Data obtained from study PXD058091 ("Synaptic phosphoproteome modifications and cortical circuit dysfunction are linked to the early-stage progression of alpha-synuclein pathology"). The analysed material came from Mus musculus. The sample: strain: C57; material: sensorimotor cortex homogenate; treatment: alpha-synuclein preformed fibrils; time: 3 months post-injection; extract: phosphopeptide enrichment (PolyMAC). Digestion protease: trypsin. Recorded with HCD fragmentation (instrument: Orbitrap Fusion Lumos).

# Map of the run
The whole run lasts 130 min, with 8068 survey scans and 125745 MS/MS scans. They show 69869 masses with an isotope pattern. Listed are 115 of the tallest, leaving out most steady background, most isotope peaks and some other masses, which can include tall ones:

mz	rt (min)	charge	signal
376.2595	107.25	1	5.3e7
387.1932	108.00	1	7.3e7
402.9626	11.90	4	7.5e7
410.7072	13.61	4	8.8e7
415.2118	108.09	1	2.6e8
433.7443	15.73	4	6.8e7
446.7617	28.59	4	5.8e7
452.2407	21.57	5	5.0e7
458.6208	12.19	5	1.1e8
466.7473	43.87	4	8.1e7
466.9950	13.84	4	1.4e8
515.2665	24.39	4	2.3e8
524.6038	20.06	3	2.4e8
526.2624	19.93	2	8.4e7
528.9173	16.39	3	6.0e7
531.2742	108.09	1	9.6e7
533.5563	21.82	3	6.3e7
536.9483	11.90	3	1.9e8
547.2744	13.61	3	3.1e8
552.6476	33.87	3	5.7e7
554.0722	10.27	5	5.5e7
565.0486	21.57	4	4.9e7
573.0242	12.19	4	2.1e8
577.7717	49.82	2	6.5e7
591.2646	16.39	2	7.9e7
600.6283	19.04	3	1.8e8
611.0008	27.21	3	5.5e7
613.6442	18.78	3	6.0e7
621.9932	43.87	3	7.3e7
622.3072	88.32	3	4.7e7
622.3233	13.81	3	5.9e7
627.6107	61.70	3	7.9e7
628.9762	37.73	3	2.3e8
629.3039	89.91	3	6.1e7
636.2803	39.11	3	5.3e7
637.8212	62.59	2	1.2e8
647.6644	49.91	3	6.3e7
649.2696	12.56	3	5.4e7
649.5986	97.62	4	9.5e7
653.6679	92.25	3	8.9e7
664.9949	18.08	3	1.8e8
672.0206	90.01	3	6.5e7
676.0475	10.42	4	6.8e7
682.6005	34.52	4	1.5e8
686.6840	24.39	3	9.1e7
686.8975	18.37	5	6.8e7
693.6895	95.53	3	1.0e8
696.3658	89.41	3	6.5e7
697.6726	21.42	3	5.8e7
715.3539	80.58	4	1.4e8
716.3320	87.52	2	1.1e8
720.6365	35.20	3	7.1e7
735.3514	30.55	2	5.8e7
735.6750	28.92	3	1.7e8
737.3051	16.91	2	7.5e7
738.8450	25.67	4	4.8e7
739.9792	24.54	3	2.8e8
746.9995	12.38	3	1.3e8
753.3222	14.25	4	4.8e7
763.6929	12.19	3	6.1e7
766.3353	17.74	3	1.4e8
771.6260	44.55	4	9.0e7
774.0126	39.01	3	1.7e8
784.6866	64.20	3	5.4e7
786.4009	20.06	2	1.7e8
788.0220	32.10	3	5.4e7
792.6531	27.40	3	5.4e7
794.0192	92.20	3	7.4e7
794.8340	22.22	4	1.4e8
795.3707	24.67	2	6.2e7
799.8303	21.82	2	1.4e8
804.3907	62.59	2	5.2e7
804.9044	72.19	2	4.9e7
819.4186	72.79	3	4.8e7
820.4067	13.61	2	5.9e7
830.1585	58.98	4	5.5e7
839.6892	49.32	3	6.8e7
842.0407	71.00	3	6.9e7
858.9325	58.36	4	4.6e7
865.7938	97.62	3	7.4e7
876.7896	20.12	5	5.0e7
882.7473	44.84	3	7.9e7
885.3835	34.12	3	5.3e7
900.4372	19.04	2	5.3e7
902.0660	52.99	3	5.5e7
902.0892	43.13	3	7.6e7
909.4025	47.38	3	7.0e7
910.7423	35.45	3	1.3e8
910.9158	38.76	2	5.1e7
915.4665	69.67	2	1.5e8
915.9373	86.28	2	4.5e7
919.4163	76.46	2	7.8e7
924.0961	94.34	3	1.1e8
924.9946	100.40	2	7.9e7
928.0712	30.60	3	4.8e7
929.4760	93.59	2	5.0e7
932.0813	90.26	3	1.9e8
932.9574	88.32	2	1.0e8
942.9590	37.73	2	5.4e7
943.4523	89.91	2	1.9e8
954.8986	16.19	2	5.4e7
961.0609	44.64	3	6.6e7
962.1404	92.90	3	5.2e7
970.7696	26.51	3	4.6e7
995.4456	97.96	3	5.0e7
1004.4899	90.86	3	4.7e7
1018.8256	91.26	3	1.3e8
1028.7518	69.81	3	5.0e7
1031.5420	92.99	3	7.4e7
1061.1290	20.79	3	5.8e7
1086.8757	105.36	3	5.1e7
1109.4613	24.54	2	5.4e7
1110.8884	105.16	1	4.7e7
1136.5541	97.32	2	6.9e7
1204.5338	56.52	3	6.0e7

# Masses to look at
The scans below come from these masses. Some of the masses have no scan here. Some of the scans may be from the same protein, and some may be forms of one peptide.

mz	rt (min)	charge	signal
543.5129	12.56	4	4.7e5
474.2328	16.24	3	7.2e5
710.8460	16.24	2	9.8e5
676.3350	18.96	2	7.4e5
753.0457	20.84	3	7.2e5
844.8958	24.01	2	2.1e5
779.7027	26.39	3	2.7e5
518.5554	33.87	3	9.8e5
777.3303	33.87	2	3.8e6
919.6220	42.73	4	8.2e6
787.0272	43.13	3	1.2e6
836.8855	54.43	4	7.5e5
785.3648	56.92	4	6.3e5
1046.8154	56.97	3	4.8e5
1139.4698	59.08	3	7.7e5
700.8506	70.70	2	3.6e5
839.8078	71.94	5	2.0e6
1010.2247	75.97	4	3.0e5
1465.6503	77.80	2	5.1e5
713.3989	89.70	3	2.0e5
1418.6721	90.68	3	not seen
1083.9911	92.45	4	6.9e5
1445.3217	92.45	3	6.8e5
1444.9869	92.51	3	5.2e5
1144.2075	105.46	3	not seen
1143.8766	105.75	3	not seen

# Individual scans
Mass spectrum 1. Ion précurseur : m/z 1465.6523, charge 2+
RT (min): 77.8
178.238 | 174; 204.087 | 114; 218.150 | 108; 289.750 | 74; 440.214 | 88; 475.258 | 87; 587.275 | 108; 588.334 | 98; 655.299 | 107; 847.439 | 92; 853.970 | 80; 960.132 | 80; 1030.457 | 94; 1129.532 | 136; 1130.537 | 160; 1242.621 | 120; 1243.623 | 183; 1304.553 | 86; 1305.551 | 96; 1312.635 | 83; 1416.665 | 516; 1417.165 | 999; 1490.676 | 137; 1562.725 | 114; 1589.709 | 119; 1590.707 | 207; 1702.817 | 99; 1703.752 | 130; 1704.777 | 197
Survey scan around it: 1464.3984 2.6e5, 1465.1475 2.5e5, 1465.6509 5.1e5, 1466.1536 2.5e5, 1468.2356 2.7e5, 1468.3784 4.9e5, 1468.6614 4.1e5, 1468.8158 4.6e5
Candidates:
* SSQSERELEEEWVIVS(ph)DEEIQEAK via the M+1 peak | moderate
* SSQ(deam)SERELEEEWVIVS(ph)DEEIQEAK | very low
A deamidated peptide is hard to tell from a heavier isotope of the unmodified one.
Identified fragments (first sequence):
ion	m/z
y2+	218.150
y4+	475.258
y5+	588.334
y9-H3PO4+	1030.457
y10-H3PO4+	1129.532
y10-H3PO4+ iso1	1130.537
y11-H3PO4+	1242.621
y11-H3PO4+ iso1	1243.623
b11+	1304.553
b11+ iso1	1305.551
b13+	1589.709
b13+ iso1	1590.707
b14+	1702.817

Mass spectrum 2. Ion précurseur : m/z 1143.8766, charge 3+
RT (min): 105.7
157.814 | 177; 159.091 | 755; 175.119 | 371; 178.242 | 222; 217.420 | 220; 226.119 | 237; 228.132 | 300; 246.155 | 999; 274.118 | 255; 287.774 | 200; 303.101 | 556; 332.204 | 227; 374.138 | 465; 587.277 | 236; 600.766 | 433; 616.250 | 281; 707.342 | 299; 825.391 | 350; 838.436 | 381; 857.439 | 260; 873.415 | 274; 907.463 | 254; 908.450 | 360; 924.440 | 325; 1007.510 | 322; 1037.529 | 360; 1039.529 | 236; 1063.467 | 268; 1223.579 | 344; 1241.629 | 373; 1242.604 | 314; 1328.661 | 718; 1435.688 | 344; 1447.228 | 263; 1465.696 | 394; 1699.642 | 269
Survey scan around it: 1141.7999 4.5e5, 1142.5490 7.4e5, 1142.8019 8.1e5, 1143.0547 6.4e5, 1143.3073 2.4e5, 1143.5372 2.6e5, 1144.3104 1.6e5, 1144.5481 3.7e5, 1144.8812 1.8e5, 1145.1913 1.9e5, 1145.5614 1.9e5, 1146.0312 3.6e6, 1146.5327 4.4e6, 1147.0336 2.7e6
Candidates:
* LSWGTENLDNVALSSS(ph)PIHSGFLVSFMVDAR | very low
* LSWGTENLDNVALS(ph)SSPIHSGFLVSFMVDAR | very low
* LSWGTENLDNVALSS(ph)SPIHSGFLVSFMVDAR | very low
* LS(ph)WGTENLDNVALSSSPIHSGFLVSFMVDAR | very low
The fragments leave the site open.
Identified fragments (first sequence):
ion	m/z
Imm-W	159.091
y1+	175.119
y2+	246.155
y7+	825.391
y15++	838.436
y11+	1241.629
y12+	1328.661

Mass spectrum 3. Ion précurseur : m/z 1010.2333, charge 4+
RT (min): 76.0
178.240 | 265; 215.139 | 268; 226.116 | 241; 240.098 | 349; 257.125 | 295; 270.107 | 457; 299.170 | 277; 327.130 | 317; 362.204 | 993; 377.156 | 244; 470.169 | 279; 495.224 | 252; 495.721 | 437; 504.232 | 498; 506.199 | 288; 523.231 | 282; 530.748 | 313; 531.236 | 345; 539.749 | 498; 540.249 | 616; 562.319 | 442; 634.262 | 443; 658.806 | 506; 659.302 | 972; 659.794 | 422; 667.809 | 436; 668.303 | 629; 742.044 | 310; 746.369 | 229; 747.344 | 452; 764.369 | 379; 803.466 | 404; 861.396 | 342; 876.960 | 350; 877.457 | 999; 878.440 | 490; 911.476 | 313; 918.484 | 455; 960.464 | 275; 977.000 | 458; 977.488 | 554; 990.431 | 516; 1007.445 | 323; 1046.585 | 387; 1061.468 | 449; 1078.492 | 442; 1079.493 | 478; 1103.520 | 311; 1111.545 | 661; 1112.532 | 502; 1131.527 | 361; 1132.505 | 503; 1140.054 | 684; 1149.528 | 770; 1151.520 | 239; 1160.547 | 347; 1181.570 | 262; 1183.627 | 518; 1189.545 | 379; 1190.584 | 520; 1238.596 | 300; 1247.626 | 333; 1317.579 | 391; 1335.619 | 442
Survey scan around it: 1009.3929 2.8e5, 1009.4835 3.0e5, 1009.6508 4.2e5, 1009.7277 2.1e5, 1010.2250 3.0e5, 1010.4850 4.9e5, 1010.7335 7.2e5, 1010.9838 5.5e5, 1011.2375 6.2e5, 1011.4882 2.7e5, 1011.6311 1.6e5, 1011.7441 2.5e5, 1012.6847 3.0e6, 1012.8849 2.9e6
Candidates:
* QQHEQLNEAAQGILTGPGDMS(ph)PSASQVHKDLQSISQK | high
Identified fragments:
ion	m/z
internal LT	215.139
b2-NH3+	240.098
b2+	257.125
internal PGD	270.107
internal QGI	299.170
internal GPGD	327.130
y3+	362.204
b3-NH3+	377.156
b8-H2O++	495.224
b8-NH3++	495.721
b8++	504.232
b4-NH3+	506.199
b4+	523.231
b9-H2O++	530.748
b9-NH3++	531.236
b9++	539.749
b9++ iso1	540.249
y5+	562.319
b5-NH3+	634.262
b12-H2O++	658.806
b12-NH3++	659.302
b12++	667.809
b6-NH3+	747.344
b6+	764.369
y7+	803.466
y16++	876.960
y17-H3PO4++	911.476
y8+	918.484
y17++	960.464
y18-H3PO4++	977.000
b8-NH3+	990.431
b8+	1007.445
y9+	1046.585
b9-NH3+	1061.468
b9+	1078.492
b9+ iso1	1079.493
y21-H3PO4++	1111.545
b10-H2O+	1131.527
b10-NH3+	1132.505
y22-H3PO4++	1140.054
b10+	1149.528
y21-H2O++	1151.520
y21++	1160.547
y23-H3PO4++	1190.584
b12-NH3+	1317.579

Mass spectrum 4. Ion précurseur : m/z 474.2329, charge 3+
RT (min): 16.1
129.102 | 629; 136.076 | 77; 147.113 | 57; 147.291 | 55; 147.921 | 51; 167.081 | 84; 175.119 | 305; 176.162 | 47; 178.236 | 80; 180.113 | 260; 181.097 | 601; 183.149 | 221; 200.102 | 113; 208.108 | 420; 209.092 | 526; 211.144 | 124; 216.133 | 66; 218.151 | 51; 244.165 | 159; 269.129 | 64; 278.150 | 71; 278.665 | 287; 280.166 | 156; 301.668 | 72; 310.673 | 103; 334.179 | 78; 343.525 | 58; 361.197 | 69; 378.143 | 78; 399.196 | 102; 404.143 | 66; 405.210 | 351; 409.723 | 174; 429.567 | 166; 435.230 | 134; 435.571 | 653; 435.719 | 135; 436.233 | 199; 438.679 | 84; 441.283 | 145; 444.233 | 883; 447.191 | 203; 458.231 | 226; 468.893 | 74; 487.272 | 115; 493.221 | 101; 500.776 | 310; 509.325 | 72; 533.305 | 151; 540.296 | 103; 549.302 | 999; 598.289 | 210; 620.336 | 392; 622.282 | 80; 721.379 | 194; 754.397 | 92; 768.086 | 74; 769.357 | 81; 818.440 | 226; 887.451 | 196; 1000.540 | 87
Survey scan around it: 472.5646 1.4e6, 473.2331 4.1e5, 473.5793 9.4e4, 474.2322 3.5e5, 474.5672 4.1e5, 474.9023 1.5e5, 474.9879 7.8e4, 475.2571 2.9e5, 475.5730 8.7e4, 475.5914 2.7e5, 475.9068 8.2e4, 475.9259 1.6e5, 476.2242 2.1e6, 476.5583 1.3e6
Candidates:
* QPPIS(ph)PTSKTER | very high
Identified fragments:
ion	m/z
y1+	175.119
internal PI-CO	183.149
b2-H2O+	208.108
b2-NH3+	209.092
internal PI	211.144
internal SK	216.133
y5-H2O++	301.668
y5++	310.673
y6++	361.197
internal PIS(ph)	378.143
y10+++	399.196
y3+	405.210
y7++	409.723
y8-H3PO4++	444.233
y8++	493.221
y9-H3PO4++	500.776
y4+	533.305
y10-H3PO4++	549.302
y10++	598.289
y5+	620.336
y6+	721.379
y7+	818.440
y8-H3PO4+	887.451
y9-H3PO4+	1000.540

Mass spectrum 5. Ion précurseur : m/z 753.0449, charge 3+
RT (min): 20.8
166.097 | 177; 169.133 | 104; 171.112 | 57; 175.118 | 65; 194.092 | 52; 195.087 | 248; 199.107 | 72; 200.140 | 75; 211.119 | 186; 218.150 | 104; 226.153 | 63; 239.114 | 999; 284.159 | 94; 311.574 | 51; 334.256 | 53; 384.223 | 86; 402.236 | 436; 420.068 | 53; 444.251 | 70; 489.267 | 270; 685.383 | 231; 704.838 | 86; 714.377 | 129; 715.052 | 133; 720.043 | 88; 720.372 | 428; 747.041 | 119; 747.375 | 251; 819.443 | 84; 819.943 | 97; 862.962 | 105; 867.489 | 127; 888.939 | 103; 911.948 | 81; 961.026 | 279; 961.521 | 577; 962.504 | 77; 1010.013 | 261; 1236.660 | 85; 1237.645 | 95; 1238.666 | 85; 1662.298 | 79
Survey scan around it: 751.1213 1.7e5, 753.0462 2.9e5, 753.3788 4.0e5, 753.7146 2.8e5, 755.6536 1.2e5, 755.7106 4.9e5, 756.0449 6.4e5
Candidates:
* HTPVSPSSKNEKLS(ph)PVSPSAK | high
Identified fragments:
ion	m/z
internal TP-CO	171.112
internal TP	199.107
y2-H2O+	200.140
a2+	211.119
y2+	218.150
b2+	239.114
internal PVS	284.159
y4-H2O+	384.223
y4+	402.236
y5+	489.267
y7+	685.383
precursor-H2O+++	747.041
precursor-NH3+++	747.375
y16-H3PO4++	819.443
y16-H3PO4++ iso1	819.943
y17-H3PO4++	862.962
y9-H3PO4+	867.489
y17++	911.948
y19-H3PO4++	961.026
y19-H3PO4++ iso1	961.521
y19++	1010.013
y12-H3PO4+	1238.666

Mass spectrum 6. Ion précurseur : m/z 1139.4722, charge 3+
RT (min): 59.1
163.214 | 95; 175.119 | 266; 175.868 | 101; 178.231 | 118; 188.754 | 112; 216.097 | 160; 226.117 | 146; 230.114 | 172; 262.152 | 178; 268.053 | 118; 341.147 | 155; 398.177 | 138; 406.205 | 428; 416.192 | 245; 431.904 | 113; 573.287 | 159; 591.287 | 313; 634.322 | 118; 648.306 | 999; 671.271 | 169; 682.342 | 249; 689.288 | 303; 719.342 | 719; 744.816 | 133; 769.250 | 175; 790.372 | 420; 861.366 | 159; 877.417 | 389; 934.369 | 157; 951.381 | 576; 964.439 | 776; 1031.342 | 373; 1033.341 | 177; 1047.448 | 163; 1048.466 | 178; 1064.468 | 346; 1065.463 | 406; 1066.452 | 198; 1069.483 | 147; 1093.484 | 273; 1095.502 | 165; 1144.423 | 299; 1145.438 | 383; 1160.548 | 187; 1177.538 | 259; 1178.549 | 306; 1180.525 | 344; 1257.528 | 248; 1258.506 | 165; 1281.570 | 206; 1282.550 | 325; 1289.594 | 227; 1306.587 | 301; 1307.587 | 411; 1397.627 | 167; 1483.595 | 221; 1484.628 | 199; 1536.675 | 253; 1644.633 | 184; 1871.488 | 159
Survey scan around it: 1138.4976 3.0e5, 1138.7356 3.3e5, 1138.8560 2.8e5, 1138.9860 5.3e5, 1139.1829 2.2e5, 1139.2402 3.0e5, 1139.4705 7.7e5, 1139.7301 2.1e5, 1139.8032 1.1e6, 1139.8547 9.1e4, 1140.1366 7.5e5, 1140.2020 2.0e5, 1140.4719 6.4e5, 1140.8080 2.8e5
Candidates:
* RGSDASDFDLLETQS(ph)AC(cam)SDTSESSAAGGQGSSR | low
* RGSDASDFDLLETQSAC(cam)S(ph)DTSESSAAGGQGSSR | very low
* RGSDASDFDLLET(ph)QSAC(cam)SDTSESSAAGGQGSSR | very low
The fragments leave the site open.
Identified fragments (first sequence):
ion	m/z
y1+	175.119
internal TQ	230.114
y2+	262.152
b4-H2O+	398.177
y4+	406.205
b4+	416.192
y6+	591.287
y7+	648.306
b7-H2O+	671.271
b7+	689.288
y8+	719.342
y9+	790.372
y10+	877.417
b9-NH3+	934.369
b9+	951.381
y11+	964.439
b10-NH3+	1047.448
b10+	1064.468
b10+ iso1	1065.463
y12+	1093.484
b11+	1177.538
b11+ iso1	1178.549
y13+	1180.525
y14+	1281.570
b12+	1306.587
b12+ iso1	1307.587

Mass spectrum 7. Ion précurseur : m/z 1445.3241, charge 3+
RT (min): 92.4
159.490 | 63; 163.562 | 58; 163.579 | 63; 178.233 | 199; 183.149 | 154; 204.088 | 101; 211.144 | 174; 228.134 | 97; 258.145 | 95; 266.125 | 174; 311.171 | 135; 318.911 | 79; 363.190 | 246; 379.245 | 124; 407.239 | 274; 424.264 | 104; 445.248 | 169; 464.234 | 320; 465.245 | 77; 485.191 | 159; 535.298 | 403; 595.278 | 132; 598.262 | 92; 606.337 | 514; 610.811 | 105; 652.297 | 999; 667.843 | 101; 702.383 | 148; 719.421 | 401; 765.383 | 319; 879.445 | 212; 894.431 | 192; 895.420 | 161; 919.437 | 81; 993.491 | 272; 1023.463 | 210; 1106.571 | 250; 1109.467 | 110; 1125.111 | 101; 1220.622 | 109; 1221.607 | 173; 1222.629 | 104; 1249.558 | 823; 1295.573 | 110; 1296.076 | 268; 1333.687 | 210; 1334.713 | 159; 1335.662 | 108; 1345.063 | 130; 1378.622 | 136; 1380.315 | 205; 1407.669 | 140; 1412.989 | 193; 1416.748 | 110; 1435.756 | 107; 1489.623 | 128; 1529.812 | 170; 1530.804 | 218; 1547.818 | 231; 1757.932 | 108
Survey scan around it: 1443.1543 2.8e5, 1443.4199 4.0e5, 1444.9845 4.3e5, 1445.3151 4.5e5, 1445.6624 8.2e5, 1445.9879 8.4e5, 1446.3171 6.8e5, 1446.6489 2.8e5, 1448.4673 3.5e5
Candidates:
* GLVHQAIC(cam)NLNITLPIYAKES(ph)ES(ph)DQEPEEEIGMTSEK via the M+1 peak | moderate
* GLVHQAIC(cam)NLNITLPIY(ph)AKES(ph)ESDQEPEEEIGMTSEK via the M+1 peak | very low
* GLVHQAIC(cam)NLNITLPIY(ph)AKESES(ph)DQEPEEEIGMTSEK via the M+1 peak | very low
* GLVHQAIC(cam)NLNITLPIYAKES(ph)ES(ph)DQ(deam)EPEEEIGMTSEK | very low
Identified fragments (first sequence):
ion	m/z
internal LP-CO	183.149
internal LP	211.144
internal NL	228.134
y2-H2O+	258.145
internal HQ	266.125
y3+	363.190
a4+	379.245
b4+	407.239
internal PIYA	445.248
y4+	464.234
internal EPEE	485.191
b5+	535.298
y5+	595.278
b6+	606.337
b11++	610.811
y6+	652.297
b7-NH3+	702.383
b7+	719.421
y7+	765.383
b8+	879.445
y8+	894.431
b9+	993.491
y9+	1023.463
b10+	1106.571
b20++	1125.111
b11+	1220.622
y11+	1249.558
b12+	1333.687
y12+	1378.622
b13-H2O+	1416.748
y13-NH3+	1489.623
b14-H2O+	1529.812
b14-NH3+	1530.804
b14+	1547.818

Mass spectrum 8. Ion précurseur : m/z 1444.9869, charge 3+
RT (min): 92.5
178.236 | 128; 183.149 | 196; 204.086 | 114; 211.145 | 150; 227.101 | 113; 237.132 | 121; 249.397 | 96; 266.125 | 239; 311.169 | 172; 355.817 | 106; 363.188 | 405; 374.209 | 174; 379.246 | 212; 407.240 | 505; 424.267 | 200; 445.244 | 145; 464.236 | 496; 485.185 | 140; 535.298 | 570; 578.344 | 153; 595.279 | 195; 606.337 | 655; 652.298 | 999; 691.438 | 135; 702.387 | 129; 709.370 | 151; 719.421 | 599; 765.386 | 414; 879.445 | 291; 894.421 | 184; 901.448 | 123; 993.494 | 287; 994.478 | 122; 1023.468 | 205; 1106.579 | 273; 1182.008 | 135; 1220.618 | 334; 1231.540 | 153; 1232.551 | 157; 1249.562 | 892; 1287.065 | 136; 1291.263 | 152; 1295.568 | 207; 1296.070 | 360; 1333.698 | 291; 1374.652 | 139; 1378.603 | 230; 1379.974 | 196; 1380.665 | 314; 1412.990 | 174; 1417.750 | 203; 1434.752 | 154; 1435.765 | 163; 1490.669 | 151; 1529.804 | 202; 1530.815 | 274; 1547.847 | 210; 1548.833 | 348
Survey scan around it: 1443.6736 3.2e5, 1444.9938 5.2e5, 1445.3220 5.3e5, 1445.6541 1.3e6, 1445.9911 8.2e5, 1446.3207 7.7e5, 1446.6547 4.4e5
Candidates:
* GLVHQAIC(cam)NLNITLPIYAKES(ph)ES(ph)DQEPEEEIGMTSEK | low
* GLVHQAIC(cam)NLNITLPIY(ph)AKESES(ph)DQEPEEEIGMTSEK | very low
* GLVHQAIC(cam)NLNITLPIY(ph)AKES(ph)ESDQEPEEEIGMTSEK | very low
The fragments leave the site open.
Identified fragments (first sequence):
ion	m/z
internal LP-CO	183.149
internal LP	211.145
internal EP	227.101
internal HQ	266.125
y3+	363.188
internal PIY	374.209
a4+	379.246
b4+	407.240
internal PIYA	445.244
y4+	464.236
internal EPEE	485.185
b5+	535.298
a6+	578.344
y5+	595.279
b6+	606.337
y6+	652.298
b7-NH3+	702.387
b13-NH3++	709.370
b7+	719.421
y7+	765.386
b8+	879.445
y8+	894.421
b9+	993.494
y9+	1023.468
b10+	1106.579
b11+	1220.618
y11+	1249.562
b12+	1333.698
y12+	1378.603
b13+	1434.752
b13+ iso1	1435.765
b14-NH3+	1530.815
b14+	1547.847

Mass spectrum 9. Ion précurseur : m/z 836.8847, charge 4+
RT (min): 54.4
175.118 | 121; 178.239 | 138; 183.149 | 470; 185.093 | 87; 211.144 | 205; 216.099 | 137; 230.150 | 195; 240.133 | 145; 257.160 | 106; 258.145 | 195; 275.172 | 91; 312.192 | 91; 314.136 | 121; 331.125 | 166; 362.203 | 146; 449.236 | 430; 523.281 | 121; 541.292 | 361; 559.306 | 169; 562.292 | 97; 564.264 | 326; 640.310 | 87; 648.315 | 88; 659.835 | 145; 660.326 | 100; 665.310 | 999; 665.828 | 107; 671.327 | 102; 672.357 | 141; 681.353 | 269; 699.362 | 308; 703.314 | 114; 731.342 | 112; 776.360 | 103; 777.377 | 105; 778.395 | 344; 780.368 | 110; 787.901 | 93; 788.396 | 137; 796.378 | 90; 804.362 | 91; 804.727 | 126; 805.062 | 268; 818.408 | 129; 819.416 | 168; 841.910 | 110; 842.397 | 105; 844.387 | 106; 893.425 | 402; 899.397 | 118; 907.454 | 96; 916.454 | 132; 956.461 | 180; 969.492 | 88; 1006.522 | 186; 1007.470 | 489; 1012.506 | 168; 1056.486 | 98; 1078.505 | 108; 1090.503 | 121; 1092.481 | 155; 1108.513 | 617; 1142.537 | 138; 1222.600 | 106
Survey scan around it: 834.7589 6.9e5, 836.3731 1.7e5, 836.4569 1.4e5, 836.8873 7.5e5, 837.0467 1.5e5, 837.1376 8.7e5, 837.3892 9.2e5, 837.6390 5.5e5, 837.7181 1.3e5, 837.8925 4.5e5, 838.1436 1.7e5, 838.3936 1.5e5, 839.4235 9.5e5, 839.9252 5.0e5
Candidates:
* ETTKVGT(ph)PTDIHS(ph)EKELPITNDITDSSQK | low
* ETTKVGT(ph)PT(ph)DIHSEKELPITNDITDSSQK | very low
* ETTKVGTPT(ph)DIHS(ph)EKELPITNDITDSSQK | very low
* ET(ph)TKVGTPTDIHS(ph)EKELPITNDITDSSQK | very low
The fragments leave the site open.
Identified fragments (first sequence):
ion	m/z
internal LP-CO	183.149
internal LP	211.144
internal TN	216.099
internal TK	230.150
y2-H2O+	257.160
y2-NH3+	258.145
y2+	275.172
internal PIT	312.192
b3-H2O+	314.136
internal TND	331.125
y3+	362.203
y4+	449.236
b5+	559.306
y5+	564.264
y12++	659.835
y6+	665.310
b7-H3PO4+	699.362
y7+	778.395
y8+	893.425
y9+	1007.470
b10-H3PO4+	1012.506
y10-H2O+	1090.503
y10+	1108.513

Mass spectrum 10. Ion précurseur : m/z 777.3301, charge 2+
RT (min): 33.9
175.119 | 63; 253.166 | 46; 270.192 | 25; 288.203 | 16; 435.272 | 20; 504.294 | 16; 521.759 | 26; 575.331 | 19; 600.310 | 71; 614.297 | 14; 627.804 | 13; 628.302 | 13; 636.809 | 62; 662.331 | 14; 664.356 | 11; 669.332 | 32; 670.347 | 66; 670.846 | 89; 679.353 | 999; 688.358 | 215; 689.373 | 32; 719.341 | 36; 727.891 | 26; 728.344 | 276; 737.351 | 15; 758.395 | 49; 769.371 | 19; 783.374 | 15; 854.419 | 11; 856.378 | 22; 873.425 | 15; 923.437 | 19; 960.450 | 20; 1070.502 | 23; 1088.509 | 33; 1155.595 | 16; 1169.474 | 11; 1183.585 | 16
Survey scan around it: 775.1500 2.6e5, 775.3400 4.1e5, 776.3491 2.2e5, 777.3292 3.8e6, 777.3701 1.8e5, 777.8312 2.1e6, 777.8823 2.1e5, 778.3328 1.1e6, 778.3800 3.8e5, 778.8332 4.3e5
Candidates:
* IRQSDS(ph)NAS(ph)FLR | very high
Identified fragments:
ion	m/z
y1+	175.119
b2-NH3+	253.166
b2+	270.192
y2+	288.203
y3+	435.272
y4-H3PO4+	504.294
y5-H3PO4+	575.331
b5+	600.310
b6-H3PO4+	669.332
y6-H3PO4+	689.373
precursor-H3PO4++	728.344
b7-H3PO4+	783.374
b8-H3PO4+	854.419
y7-H3PO4+	856.378

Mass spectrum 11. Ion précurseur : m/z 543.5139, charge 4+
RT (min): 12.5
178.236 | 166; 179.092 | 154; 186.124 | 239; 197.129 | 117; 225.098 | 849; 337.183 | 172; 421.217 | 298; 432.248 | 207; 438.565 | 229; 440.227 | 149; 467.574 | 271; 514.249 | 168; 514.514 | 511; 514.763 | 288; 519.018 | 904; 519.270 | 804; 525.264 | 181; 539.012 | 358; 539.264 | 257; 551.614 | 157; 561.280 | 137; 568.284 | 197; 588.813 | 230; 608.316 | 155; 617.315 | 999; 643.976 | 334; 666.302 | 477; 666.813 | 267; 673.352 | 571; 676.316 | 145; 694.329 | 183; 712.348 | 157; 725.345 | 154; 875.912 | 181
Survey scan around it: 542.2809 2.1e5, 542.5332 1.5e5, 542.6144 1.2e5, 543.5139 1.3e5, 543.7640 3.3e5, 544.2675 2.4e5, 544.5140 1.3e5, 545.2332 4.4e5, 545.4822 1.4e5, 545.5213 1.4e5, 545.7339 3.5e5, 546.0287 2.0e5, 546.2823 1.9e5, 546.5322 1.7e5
Candidates:
* HSPVFSGKPEKHS(ph)PGSPSTK | high
Identified fragments:
ion	m/z
internal GK	186.124
internal PV	197.129
b2+	225.098
y7++	337.183
b4+	421.217
y4+	432.248
y9-H3PO4++	440.227
precursor-H3PO4++++	519.018
y5+	519.270
b10-NH3++	525.264
precursor-H2O++++	539.012
precursor-NH3++++	539.264
b5+	568.284
b11-H2O++	588.813
y12-H3PO4++	617.315
y12++	666.302
y7+	673.352
b7-H2O+	694.329
b7+	712.348
y16++	875.912

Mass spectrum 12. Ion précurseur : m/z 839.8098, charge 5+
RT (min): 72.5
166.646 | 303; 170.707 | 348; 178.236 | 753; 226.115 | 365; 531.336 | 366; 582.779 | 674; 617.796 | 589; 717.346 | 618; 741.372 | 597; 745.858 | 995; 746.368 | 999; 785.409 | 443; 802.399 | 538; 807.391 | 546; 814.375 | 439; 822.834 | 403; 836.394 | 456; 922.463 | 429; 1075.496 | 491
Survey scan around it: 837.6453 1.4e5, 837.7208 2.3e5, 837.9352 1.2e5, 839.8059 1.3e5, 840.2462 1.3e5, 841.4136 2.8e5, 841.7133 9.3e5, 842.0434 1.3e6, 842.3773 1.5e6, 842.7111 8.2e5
Candidates:
* RQQHEQLNEAAQGILTGPGDMS(ph)PSASQVHKDLQSISQK via the M+1 peak | very low
* RQQHEQLNEAAQGILTGPGDMSPS(ph)ASQVHKDLQSISQK via the M+1 peak | very low
* RQQHEQLNEAAQGILTGPGDMSPSAS(ph)QVHKDLQSISQK via the M+1 peak | very low
* RQQHEQLNEAAQGILT(ph)GPGDMSPSASQVHKDLQSISQK via the M+1 peak | very low
The fragments leave the site open.
Identified fragments (first sequence):
ion	m/z
b10++	617.796
b12++	717.346
b13++	745.858
b14++	802.399
b6+	807.391

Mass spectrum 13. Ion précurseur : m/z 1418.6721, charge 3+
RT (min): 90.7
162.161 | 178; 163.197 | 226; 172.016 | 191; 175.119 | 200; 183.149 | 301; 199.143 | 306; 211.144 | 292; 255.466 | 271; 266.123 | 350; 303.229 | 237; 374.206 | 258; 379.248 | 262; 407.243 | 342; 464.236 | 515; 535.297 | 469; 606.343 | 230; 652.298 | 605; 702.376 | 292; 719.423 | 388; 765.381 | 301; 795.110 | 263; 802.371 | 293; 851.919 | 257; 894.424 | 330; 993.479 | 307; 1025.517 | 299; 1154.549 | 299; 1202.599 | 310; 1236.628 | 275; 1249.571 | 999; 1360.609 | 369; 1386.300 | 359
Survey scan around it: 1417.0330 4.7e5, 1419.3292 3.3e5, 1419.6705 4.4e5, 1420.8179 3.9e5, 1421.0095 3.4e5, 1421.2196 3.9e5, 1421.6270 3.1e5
Candidates:
* GLVHQAIC(cam)NLNIT(ph)LPIYAKESESDQEPEEEIGMTSEK via the M+1 peak | very low
* GLVHQAIC(cam)NLNITLPIYAKESES(ph)DQEPEEEIGMTSEK via the M+1 peak | very low
* GLVHQAIC(cam)NLNITLPIYAKES(ph)ESDQEPEEEIGMTSEK via the M+1 peak | very low
* GLVHQAIC(cam)NLNITLPIY(ph)AKESESDQEPEEEIGMTSEK via the M+1 peak | very low
The fragments leave the site open.
Identified fragments (first sequence):
ion	m/z
internal LP-CO	183.149
internal LP	211.144
internal HQ	266.123
internal PIY	374.206
a4+	379.248
b4+	407.243
y4+	464.236
b5+	535.297
b6+	606.343
y6+	652.298
b7+	719.423
y7+	765.381
y8+	894.424
b9+	993.479
b11-H2O+	1202.599
y11+	1249.571
y12-H2O+	1360.609

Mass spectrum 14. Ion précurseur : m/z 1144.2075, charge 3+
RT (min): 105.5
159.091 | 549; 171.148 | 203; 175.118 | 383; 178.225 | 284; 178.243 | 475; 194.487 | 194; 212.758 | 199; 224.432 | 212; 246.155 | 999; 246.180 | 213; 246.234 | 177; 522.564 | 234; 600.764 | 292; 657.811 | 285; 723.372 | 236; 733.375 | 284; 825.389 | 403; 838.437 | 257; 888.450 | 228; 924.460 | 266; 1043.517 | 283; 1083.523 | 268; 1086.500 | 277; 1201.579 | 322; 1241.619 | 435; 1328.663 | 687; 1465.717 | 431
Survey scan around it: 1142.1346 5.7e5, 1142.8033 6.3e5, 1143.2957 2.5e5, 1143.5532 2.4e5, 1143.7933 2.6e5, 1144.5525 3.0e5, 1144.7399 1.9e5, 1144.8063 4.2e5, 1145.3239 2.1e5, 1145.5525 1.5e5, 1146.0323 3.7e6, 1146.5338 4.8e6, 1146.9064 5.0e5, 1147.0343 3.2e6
Candidates:
* LSWGTENLDNVALSSS(ph)PIHSGFLVSFMVDAR via the M+1 peak | very low
* LSWGTENLDNVALS(ph)SSPIHSGFLVSFMVDAR via the M+1 peak | very low
* LSWGTENLDNVALSS(ph)SPIHSGFLVSFMVDAR via the M+1 peak | very low
* LS(ph)WGTEN(deam)LDNVALSSSPIHSGFLVSFMVDAR | very low
Identified fragments (first sequence):
ion	m/z
Imm-W	159.091
y1+	175.118
y2+	246.155
y7+	825.389
y15++	838.437
y8+	924.460
y11+	1241.619
y12+	1328.663
y13+	1465.717

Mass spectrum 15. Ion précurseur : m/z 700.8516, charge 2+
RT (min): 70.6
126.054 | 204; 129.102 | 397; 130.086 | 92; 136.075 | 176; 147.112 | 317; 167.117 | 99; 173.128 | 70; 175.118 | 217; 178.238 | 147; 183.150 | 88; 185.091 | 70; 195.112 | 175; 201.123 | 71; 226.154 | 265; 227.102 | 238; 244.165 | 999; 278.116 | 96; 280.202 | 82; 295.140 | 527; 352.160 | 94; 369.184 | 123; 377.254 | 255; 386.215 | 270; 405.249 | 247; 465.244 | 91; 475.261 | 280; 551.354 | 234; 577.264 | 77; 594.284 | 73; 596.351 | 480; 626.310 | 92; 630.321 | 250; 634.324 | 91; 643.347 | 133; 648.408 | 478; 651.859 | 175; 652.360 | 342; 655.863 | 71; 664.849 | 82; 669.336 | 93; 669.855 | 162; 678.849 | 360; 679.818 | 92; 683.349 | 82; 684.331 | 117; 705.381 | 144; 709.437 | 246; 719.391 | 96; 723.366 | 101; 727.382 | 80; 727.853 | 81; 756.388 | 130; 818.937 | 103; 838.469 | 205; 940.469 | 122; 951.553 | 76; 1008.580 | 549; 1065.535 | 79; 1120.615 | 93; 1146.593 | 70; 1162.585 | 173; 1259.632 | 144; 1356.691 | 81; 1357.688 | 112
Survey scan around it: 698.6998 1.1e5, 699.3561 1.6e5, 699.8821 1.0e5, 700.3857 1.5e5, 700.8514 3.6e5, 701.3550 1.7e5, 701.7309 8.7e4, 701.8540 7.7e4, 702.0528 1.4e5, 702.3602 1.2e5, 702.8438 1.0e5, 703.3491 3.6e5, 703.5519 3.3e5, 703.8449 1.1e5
Candidates:
* S(ph)PQGLELPLPNR | very high
Identified fragments:
ion	m/z
y1+	175.118
b3-H3PO4+	295.140
b4-H3PO4+	352.160
y3-NH3+	369.184
y3+	386.215
b5-H3PO4+	465.244
b6-H3PO4+	594.284
y5+	596.351
precursor-H3PO4++	651.859
y6+	709.437
y7+	838.469
y8+	951.553
y9+	1008.580

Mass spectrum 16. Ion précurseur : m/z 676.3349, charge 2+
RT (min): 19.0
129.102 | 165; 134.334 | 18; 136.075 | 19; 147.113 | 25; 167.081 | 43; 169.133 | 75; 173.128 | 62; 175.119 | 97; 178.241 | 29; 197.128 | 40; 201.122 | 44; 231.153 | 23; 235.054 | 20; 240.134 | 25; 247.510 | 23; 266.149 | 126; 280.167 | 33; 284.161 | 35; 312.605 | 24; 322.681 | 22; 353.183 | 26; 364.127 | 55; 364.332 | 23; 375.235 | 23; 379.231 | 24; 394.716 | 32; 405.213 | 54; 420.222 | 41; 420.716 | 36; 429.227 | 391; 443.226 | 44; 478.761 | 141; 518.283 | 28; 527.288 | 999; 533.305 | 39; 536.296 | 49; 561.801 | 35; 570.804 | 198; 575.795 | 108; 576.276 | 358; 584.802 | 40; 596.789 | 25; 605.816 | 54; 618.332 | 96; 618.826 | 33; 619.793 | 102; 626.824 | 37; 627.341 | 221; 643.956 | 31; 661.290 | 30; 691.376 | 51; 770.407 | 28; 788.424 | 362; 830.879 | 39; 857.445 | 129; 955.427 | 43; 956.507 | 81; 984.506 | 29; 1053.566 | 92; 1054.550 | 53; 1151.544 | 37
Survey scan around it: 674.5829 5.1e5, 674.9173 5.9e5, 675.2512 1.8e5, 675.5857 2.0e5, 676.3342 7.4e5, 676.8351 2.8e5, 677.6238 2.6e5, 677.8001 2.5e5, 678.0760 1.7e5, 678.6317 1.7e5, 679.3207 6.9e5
Candidates:
* LSPVS(ph)PSAKTER | very high
Identified fragments:
ion	m/z
internal PV-CO	169.133
a2+	173.128
y1+	175.119
internal PV	197.128
b2+	201.122
internal SPV-H2O	266.149
b3-H2O+	280.167
internal SPV	284.161
internal PVS(ph)	364.127
b4-H2O+	379.231
y7++	394.716
y3+	405.213
y8-H3PO4++	429.227
y9-H3PO4++	478.761
y10-H3PO4++	527.288
y4+	533.305
y11-H3PO4++	570.804
y10++	576.276
y11++	619.793
precursor-H3PO4++	627.341
b6+	661.290
y6+	691.376
y7-H2O+	770.407
y7+	788.424
y8-H3PO4+	857.445
y8+	955.427
y9-H3PO4+	956.507
y10-H3PO4+	1053.566
y10+	1151.544

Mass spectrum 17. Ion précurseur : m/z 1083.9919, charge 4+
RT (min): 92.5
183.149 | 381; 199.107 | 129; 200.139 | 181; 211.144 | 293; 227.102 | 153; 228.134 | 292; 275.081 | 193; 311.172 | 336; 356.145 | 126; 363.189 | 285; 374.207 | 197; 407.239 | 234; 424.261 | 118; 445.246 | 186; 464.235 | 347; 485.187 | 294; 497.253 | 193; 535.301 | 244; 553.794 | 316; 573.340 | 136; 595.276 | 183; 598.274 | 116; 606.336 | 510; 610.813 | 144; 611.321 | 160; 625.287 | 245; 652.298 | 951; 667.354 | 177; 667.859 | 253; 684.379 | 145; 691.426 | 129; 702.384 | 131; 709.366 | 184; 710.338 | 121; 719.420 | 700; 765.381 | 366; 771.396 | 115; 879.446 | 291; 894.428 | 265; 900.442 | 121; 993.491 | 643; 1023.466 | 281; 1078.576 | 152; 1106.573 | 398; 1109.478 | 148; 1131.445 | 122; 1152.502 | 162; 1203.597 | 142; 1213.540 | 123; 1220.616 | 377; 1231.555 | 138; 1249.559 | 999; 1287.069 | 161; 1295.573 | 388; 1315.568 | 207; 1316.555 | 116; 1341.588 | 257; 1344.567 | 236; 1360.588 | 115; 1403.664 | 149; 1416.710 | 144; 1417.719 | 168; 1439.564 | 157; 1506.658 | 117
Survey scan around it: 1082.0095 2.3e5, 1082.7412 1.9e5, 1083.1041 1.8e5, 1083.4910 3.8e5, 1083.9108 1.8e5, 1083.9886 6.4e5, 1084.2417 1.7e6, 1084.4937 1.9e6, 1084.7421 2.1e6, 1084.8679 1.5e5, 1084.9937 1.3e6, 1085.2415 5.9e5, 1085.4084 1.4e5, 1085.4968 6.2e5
Candidates:
* GLVHQAIC(cam)NLNITLPIYAKES(ph)ES(ph)DQEPEEEIGMTSEK | very low
* GLVHQAIC(cam)NLNITLPIY(ph)AKES(ph)ESDQEPEEEIGMTSEK | very low
* GLVHQAIC(cam)NLNITLPIY(ph)AKESES(ph)DQEPEEEIGMTSEK | very low
* GLVHQAIC(cam)NLNIT(ph)LPIYAKES(ph)ESDQEPEEEIGMTSEK | very low
The fragments leave the site open.
Identified fragments (first sequence):
ion	m/z
internal LP-CO	183.149
internal EP-CO	199.107
internal AK	200.139
internal LP	211.144
internal EP	227.102
internal NL	228.134
internal C(cam)N	275.081
internal EPE	356.145
y3+	363.189
internal PIY	374.207
b4+	407.239
internal PIYA	445.246
y4+	464.235
internal EPEE	485.187
b9++	497.253
b5+	535.301
b10++	553.794
internal PIYAK	573.340
y5+	595.276
internal PEEEI	598.274
b6+	606.336
b11++	610.813
y11++	625.287
y6+	652.298
b12++	667.354
b12++ iso1	667.859
a7+	691.426
b7-NH3+	702.384
b13-NH3++	709.366
b7+	719.420
y7+	765.381
b8+	879.446
y8+	894.428
b9+	993.491
y9+	1023.466
a10+	1078.576
b10+	1106.573
y10+	1152.502
b11-NH3+	1203.597
b11+	1220.616
y11-H2O+	1231.555
y11+	1249.559
y23-H3PO4++	1344.567
y12-H2O+	1360.588
b13-NH3+	1417.719
y13+	1506.658

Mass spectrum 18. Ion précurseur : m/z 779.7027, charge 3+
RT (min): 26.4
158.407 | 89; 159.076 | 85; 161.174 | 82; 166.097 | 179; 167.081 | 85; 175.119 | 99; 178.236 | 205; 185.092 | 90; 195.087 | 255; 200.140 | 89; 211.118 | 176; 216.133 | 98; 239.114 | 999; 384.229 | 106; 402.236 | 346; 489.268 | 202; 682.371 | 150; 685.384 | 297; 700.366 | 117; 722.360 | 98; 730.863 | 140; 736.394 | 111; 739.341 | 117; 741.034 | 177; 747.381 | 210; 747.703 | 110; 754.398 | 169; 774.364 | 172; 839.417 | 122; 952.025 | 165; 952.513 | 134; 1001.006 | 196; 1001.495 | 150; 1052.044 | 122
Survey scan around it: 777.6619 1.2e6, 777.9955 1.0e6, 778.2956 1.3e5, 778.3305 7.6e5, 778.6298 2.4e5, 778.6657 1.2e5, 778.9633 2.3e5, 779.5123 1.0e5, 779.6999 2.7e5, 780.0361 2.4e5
Against scan 5, this peptide measures about 79.97 Da heavier. Recurring here: that scan's b2+, y4+, y5+ and y7+.
Candidates:
* HTPVS(ph)PSSKNEKLS(ph)PVSPSAK | low
* HTPVSPSS(ph)KNEKLS(ph)PVSPSAK | very low
* HTPVSPS(ph)SKNEKLS(ph)PVSPSAK | very low
The fragments leave the site open.
Identified fragments (first sequence):
ion	m/z
internal SA	159.076
internal PS-H2O	167.081
internal PS	185.092
y2-H2O+	200.140
a2+	211.118
internal SK	216.133
b2+	239.114
y4-H2O+	384.229
y4+	402.236
y5+	489.268
y7+	685.384
y8-H3PO4+	754.398
y19-H3PO4++	1001.006

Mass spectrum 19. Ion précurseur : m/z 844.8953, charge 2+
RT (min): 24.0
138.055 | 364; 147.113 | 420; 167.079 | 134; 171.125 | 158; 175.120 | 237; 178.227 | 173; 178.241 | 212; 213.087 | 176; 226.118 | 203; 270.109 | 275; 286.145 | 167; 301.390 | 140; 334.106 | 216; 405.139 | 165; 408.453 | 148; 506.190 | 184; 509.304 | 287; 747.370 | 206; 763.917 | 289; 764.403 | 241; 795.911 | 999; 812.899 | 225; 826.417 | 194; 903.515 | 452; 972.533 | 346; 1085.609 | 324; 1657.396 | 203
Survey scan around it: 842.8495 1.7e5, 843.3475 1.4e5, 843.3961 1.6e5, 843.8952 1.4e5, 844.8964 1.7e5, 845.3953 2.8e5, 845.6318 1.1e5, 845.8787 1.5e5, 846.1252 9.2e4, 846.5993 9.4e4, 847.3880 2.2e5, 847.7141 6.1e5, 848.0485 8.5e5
Candidates:
* AM(ox)DATLS(ph)PTKTETVK | high
Identified fragments:
ion	m/z
y1+	147.113
b3-CH4SO+	270.109
b3+	334.106
b4+	405.139
b5+	506.190
precursor-H3PO4++	795.911
y8+	903.515
y9-H3PO4+	972.533
y10-H3PO4+	1085.609

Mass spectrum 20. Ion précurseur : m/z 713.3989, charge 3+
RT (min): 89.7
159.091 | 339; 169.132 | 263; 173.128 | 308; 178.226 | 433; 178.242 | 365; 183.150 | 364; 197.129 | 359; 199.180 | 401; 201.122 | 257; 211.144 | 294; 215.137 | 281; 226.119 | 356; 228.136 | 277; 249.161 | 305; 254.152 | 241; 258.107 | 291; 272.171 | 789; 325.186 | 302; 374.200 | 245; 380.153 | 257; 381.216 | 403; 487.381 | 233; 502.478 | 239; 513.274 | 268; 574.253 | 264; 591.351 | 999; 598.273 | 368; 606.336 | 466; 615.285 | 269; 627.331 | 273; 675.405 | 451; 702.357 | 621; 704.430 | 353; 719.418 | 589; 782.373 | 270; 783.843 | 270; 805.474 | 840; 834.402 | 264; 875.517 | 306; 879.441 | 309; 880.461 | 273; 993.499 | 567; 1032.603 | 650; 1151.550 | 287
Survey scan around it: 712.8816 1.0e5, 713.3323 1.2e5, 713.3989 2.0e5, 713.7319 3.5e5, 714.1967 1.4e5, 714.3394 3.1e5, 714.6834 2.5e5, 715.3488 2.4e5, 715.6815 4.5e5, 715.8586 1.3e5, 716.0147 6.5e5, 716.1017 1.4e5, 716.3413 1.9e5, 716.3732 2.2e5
Candidates:
* GLVHQAIC(cam)NLNITLPIYAK | very high
Identified fragments:
ion	m/z
y2-NH3+	201.122
y3+	381.216
y5+	591.351
b6+	606.336
y6+	704.430
b7+	719.418
y7+	805.474
b8+	879.441
b9+	993.499
y9+	1032.603

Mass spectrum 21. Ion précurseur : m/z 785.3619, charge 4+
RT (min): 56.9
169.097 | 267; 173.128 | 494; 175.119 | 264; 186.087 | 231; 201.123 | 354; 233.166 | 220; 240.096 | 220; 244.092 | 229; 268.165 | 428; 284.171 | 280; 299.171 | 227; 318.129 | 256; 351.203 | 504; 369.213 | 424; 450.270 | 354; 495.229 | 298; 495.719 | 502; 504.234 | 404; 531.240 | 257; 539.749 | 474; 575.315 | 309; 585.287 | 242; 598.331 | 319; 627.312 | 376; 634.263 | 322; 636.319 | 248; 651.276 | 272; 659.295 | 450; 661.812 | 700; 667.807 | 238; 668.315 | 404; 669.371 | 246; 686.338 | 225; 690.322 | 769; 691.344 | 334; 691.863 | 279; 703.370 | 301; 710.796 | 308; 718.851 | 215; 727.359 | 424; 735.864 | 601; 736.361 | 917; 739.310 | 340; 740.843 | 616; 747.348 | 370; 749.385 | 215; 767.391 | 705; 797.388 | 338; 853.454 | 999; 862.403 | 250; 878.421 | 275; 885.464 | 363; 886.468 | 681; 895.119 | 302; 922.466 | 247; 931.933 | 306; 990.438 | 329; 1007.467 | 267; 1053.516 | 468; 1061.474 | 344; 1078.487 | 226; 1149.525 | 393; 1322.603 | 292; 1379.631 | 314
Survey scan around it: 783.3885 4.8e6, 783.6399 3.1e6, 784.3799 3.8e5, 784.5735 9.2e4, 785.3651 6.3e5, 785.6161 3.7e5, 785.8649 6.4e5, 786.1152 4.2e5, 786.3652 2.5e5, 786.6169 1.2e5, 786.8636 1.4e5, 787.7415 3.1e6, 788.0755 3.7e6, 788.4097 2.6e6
Relative to scan 3, the neutral mass is about 899.49 Da lighter. The peaks in common include scan 3's b8+, b8++, b9+, b9++, b10+ and b12++. Moved by the same mass, divided by the ion's charge: that scan's y21++ to 710.796 (y13++ here).
Candidates:
* QQHEQLNEAAQGILTGPGDMS(ph)PSASQVHK | very high
Identified fragments:
ion	m/z
internal QG	186.087
b2-NH3+	240.096
internal NE	244.092
y2+	284.171
internal QGI	299.171
internal LTGP	369.213
b8-H2O++	495.229
b8-NH3++	495.719
b8++	504.234
b9-NH3++	531.240
b9++	539.749
y5+	598.331
b5-NH3+	634.263
b5+	651.276
b12-NH3++	659.295
y13-H3PO4++	661.812
b12++	667.807
y6+	669.371
y14-H3PO4++	690.322
y13++	710.796
y14++	739.310
y15-H3PO4++	740.843
b6-NH3+	747.348
y16-H3PO4++	797.388
y8+	853.454
b7+	878.421
y9-H3PO4+	922.466
b8-NH3+	990.438
b8+	1007.467
y10-H3PO4+	1053.516
b9-NH3+	1061.474
b9+	1078.487
b10+	1149.525
y13-H3PO4+	1322.603
y14-H3PO4+	1379.631

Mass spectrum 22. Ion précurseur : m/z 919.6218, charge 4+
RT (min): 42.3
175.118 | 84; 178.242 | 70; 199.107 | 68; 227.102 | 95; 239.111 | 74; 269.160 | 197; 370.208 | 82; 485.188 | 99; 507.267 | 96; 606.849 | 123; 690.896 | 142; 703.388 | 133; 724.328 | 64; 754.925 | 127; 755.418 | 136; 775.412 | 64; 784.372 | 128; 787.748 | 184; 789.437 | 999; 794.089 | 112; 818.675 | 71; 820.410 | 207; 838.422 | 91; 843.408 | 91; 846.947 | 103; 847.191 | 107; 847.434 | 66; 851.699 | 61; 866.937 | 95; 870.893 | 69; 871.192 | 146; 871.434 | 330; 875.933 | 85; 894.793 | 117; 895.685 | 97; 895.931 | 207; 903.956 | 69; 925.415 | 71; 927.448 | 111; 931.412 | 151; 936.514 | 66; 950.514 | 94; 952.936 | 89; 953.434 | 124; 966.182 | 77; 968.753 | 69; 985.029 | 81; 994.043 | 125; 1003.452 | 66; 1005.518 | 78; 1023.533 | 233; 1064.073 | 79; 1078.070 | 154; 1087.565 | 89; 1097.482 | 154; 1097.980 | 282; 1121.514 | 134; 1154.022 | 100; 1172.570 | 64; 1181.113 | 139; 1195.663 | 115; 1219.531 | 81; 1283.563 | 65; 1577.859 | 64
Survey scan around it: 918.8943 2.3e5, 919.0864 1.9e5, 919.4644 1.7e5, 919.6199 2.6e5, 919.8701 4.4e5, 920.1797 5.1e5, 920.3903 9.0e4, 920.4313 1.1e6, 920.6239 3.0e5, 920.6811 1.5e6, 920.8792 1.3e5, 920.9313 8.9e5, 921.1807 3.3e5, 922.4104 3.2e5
Candidates:
* ES(ph)ESDQEPEEEIGMTSEKNPQDEQERMEER | very low
* ESES(ph)DQEPEEEIGMTSEKNPQDEQERMEER | very low
The fragments leave the site open.
Identified fragments (first sequence):
ion	m/z
y1+	175.118
y15++	952.936
y15++ iso1	953.434
y16++	1003.452
y18++	1097.482
y18++ iso1	1097.980
y19++	1154.022

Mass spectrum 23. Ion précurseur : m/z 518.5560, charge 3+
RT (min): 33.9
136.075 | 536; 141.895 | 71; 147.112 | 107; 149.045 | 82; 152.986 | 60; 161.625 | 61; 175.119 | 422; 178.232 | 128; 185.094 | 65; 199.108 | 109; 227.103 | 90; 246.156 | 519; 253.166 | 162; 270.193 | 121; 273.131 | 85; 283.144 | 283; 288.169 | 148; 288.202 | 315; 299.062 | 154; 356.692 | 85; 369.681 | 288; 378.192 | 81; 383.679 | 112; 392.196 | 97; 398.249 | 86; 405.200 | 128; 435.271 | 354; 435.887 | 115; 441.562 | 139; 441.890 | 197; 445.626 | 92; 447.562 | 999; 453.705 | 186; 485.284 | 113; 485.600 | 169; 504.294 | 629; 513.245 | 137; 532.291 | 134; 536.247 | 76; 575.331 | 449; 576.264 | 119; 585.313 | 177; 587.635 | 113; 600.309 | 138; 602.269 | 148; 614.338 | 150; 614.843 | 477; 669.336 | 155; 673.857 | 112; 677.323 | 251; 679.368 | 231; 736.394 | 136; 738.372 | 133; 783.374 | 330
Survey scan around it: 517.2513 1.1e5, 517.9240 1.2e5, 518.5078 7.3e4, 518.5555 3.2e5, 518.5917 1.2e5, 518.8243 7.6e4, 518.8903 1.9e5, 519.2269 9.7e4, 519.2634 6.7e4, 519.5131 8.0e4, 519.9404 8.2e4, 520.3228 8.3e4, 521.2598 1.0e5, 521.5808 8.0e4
The same neutral mass as scan 10, in a different charge state and at about the same time. Shared peaks include that scan's b2+, b5+, y1+, y2+ and y3+.
Candidates:
* IRQSDS(ph)NAS(ph)FLR | very high
Identified fragments:
ion	m/z
y1+	175.119
b2-NH3+	253.166
b2+	270.193
y5-H3PO4++	288.169
y2+	288.202
b3+	398.249
y3+	435.271
b4+	485.284
y4-H3PO4+	504.294
y5-H3PO4+	575.331
b5+	600.309
y4+	602.269
b6-H3PO4+	669.336
b7-H3PO4+	783.374

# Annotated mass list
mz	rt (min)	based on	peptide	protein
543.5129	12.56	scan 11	HSPVFSGKPEKHS(ph)PGSPSTK	Ank2
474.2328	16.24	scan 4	QPPIS(ph)PTSKTER	Ank2
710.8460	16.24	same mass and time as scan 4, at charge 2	QPPIS(ph)PTSKTER	Ank2
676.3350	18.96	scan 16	LSPVS(ph)PSAKTER	Ank2
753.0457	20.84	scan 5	HTPVSPSSKNEKLS(ph)PVSPSAK	Ank2
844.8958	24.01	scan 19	AM(ox)DATLS(ph)PTKTETVK	Macf1
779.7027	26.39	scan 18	HTPVS(ph)PSSKNEKLS(ph)PVSPSAK (site uncertain)	Ank2
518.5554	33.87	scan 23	IRQSDS(ph)NAS(ph)FLR	a variant or close relative of Ank2
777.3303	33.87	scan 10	IRQSDS(ph)NAS(ph)FLR	a variant or close relative of Ank2
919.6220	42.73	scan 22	ES(ph)ESDQEPEEEIGMTSEKNPQDEQERMEER (only a guess)	a variant or close relative of Ank2, if the peptide is right
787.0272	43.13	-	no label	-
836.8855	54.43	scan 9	ETTKVGT(ph)PTDIHS(ph)EKELPITNDITDSSQK (uncertain)	Ank2, if the peptide is right
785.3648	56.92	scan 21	QQHEQLNEAAQGILTGPGDMS(ph)PSASQVHK	Macf1
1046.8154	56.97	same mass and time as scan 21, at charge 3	QQHEQLNEAAQGILTGPGDMS(ph)PSASQVHK	Macf1
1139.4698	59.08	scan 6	RGSDASDFDLLETQS(ph)AC(cam)SDTSESSAAGGQGSSR (site uncertain)	Macf1
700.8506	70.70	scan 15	S(ph)PQGLELPLPNR	Ank2
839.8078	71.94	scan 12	RQQHEQLNEAAQGILTGPGDMS(ph)PSASQVHKDLQSISQK via the M+1 peak (only a guess)	Macf1, if the peptide is right
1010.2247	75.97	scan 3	QQHEQLNEAAQGILTGPGDMS(ph)PSASQVHKDLQSISQK	Macf1
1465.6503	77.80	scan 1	SSQSERELEEEWVIVS(ph)DEEIQEAK via the M+1 peak (uncertain)	Ank2
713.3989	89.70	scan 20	GLVHQAIC(cam)NLNITLPIYAK	Ank2
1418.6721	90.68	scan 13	GLVHQAIC(cam)NLNIT(ph)LPIYAKESESDQEPEEEIGMTSEK via the M+1 peak (site uncertain)	Ank2
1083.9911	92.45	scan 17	GLVHQAIC(cam)NLNITLPIYAKES(ph)ES(ph)DQEPEEEIGMTSEK (site uncertain)	Ank2
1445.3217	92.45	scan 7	GLVHQAIC(cam)NLNITLPIYAKES(ph)ES(ph)DQEPEEEIGMTSEK via the M+1 peak (modification uncertain)	Ank2
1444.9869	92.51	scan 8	GLVHQAIC(cam)NLNITLPIYAKES(ph)ES(ph)DQEPEEEIGMTSEK (site uncertain)	Ank2
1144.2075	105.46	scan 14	LSWGTENLDNVALSSS(ph)PIHSGFLVSFMVDAR via the M+1 peak (only a guess)	Ank2, if the peptide is right
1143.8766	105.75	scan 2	LSWGTENLDNVALSSS(ph)PIHSGFLVSFMVDAR (only a guess)	Ank2, if the peptide is right

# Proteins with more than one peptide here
- Scans 1, 4, 5, 7, 8, 10, 11, 13, 15, 16, 17, 18, 20 and 23: 9 peptides of Ankyrin-2 (Ank2, Q8C8R3) or of its close relatives. Scans 2, 9, 14 and 22 may belong here too.
- Scans 3, 6, 19 and 21: 4 peptides of Microtubule-actin cross-linking factor 1, isoforms 1/2/3/4 (Macf1, Q9QXZ0). These scans cover residues 4452-4466, 4591-4627 and 7294-7326 of its 7354 residues. Scan 12 may belong here too.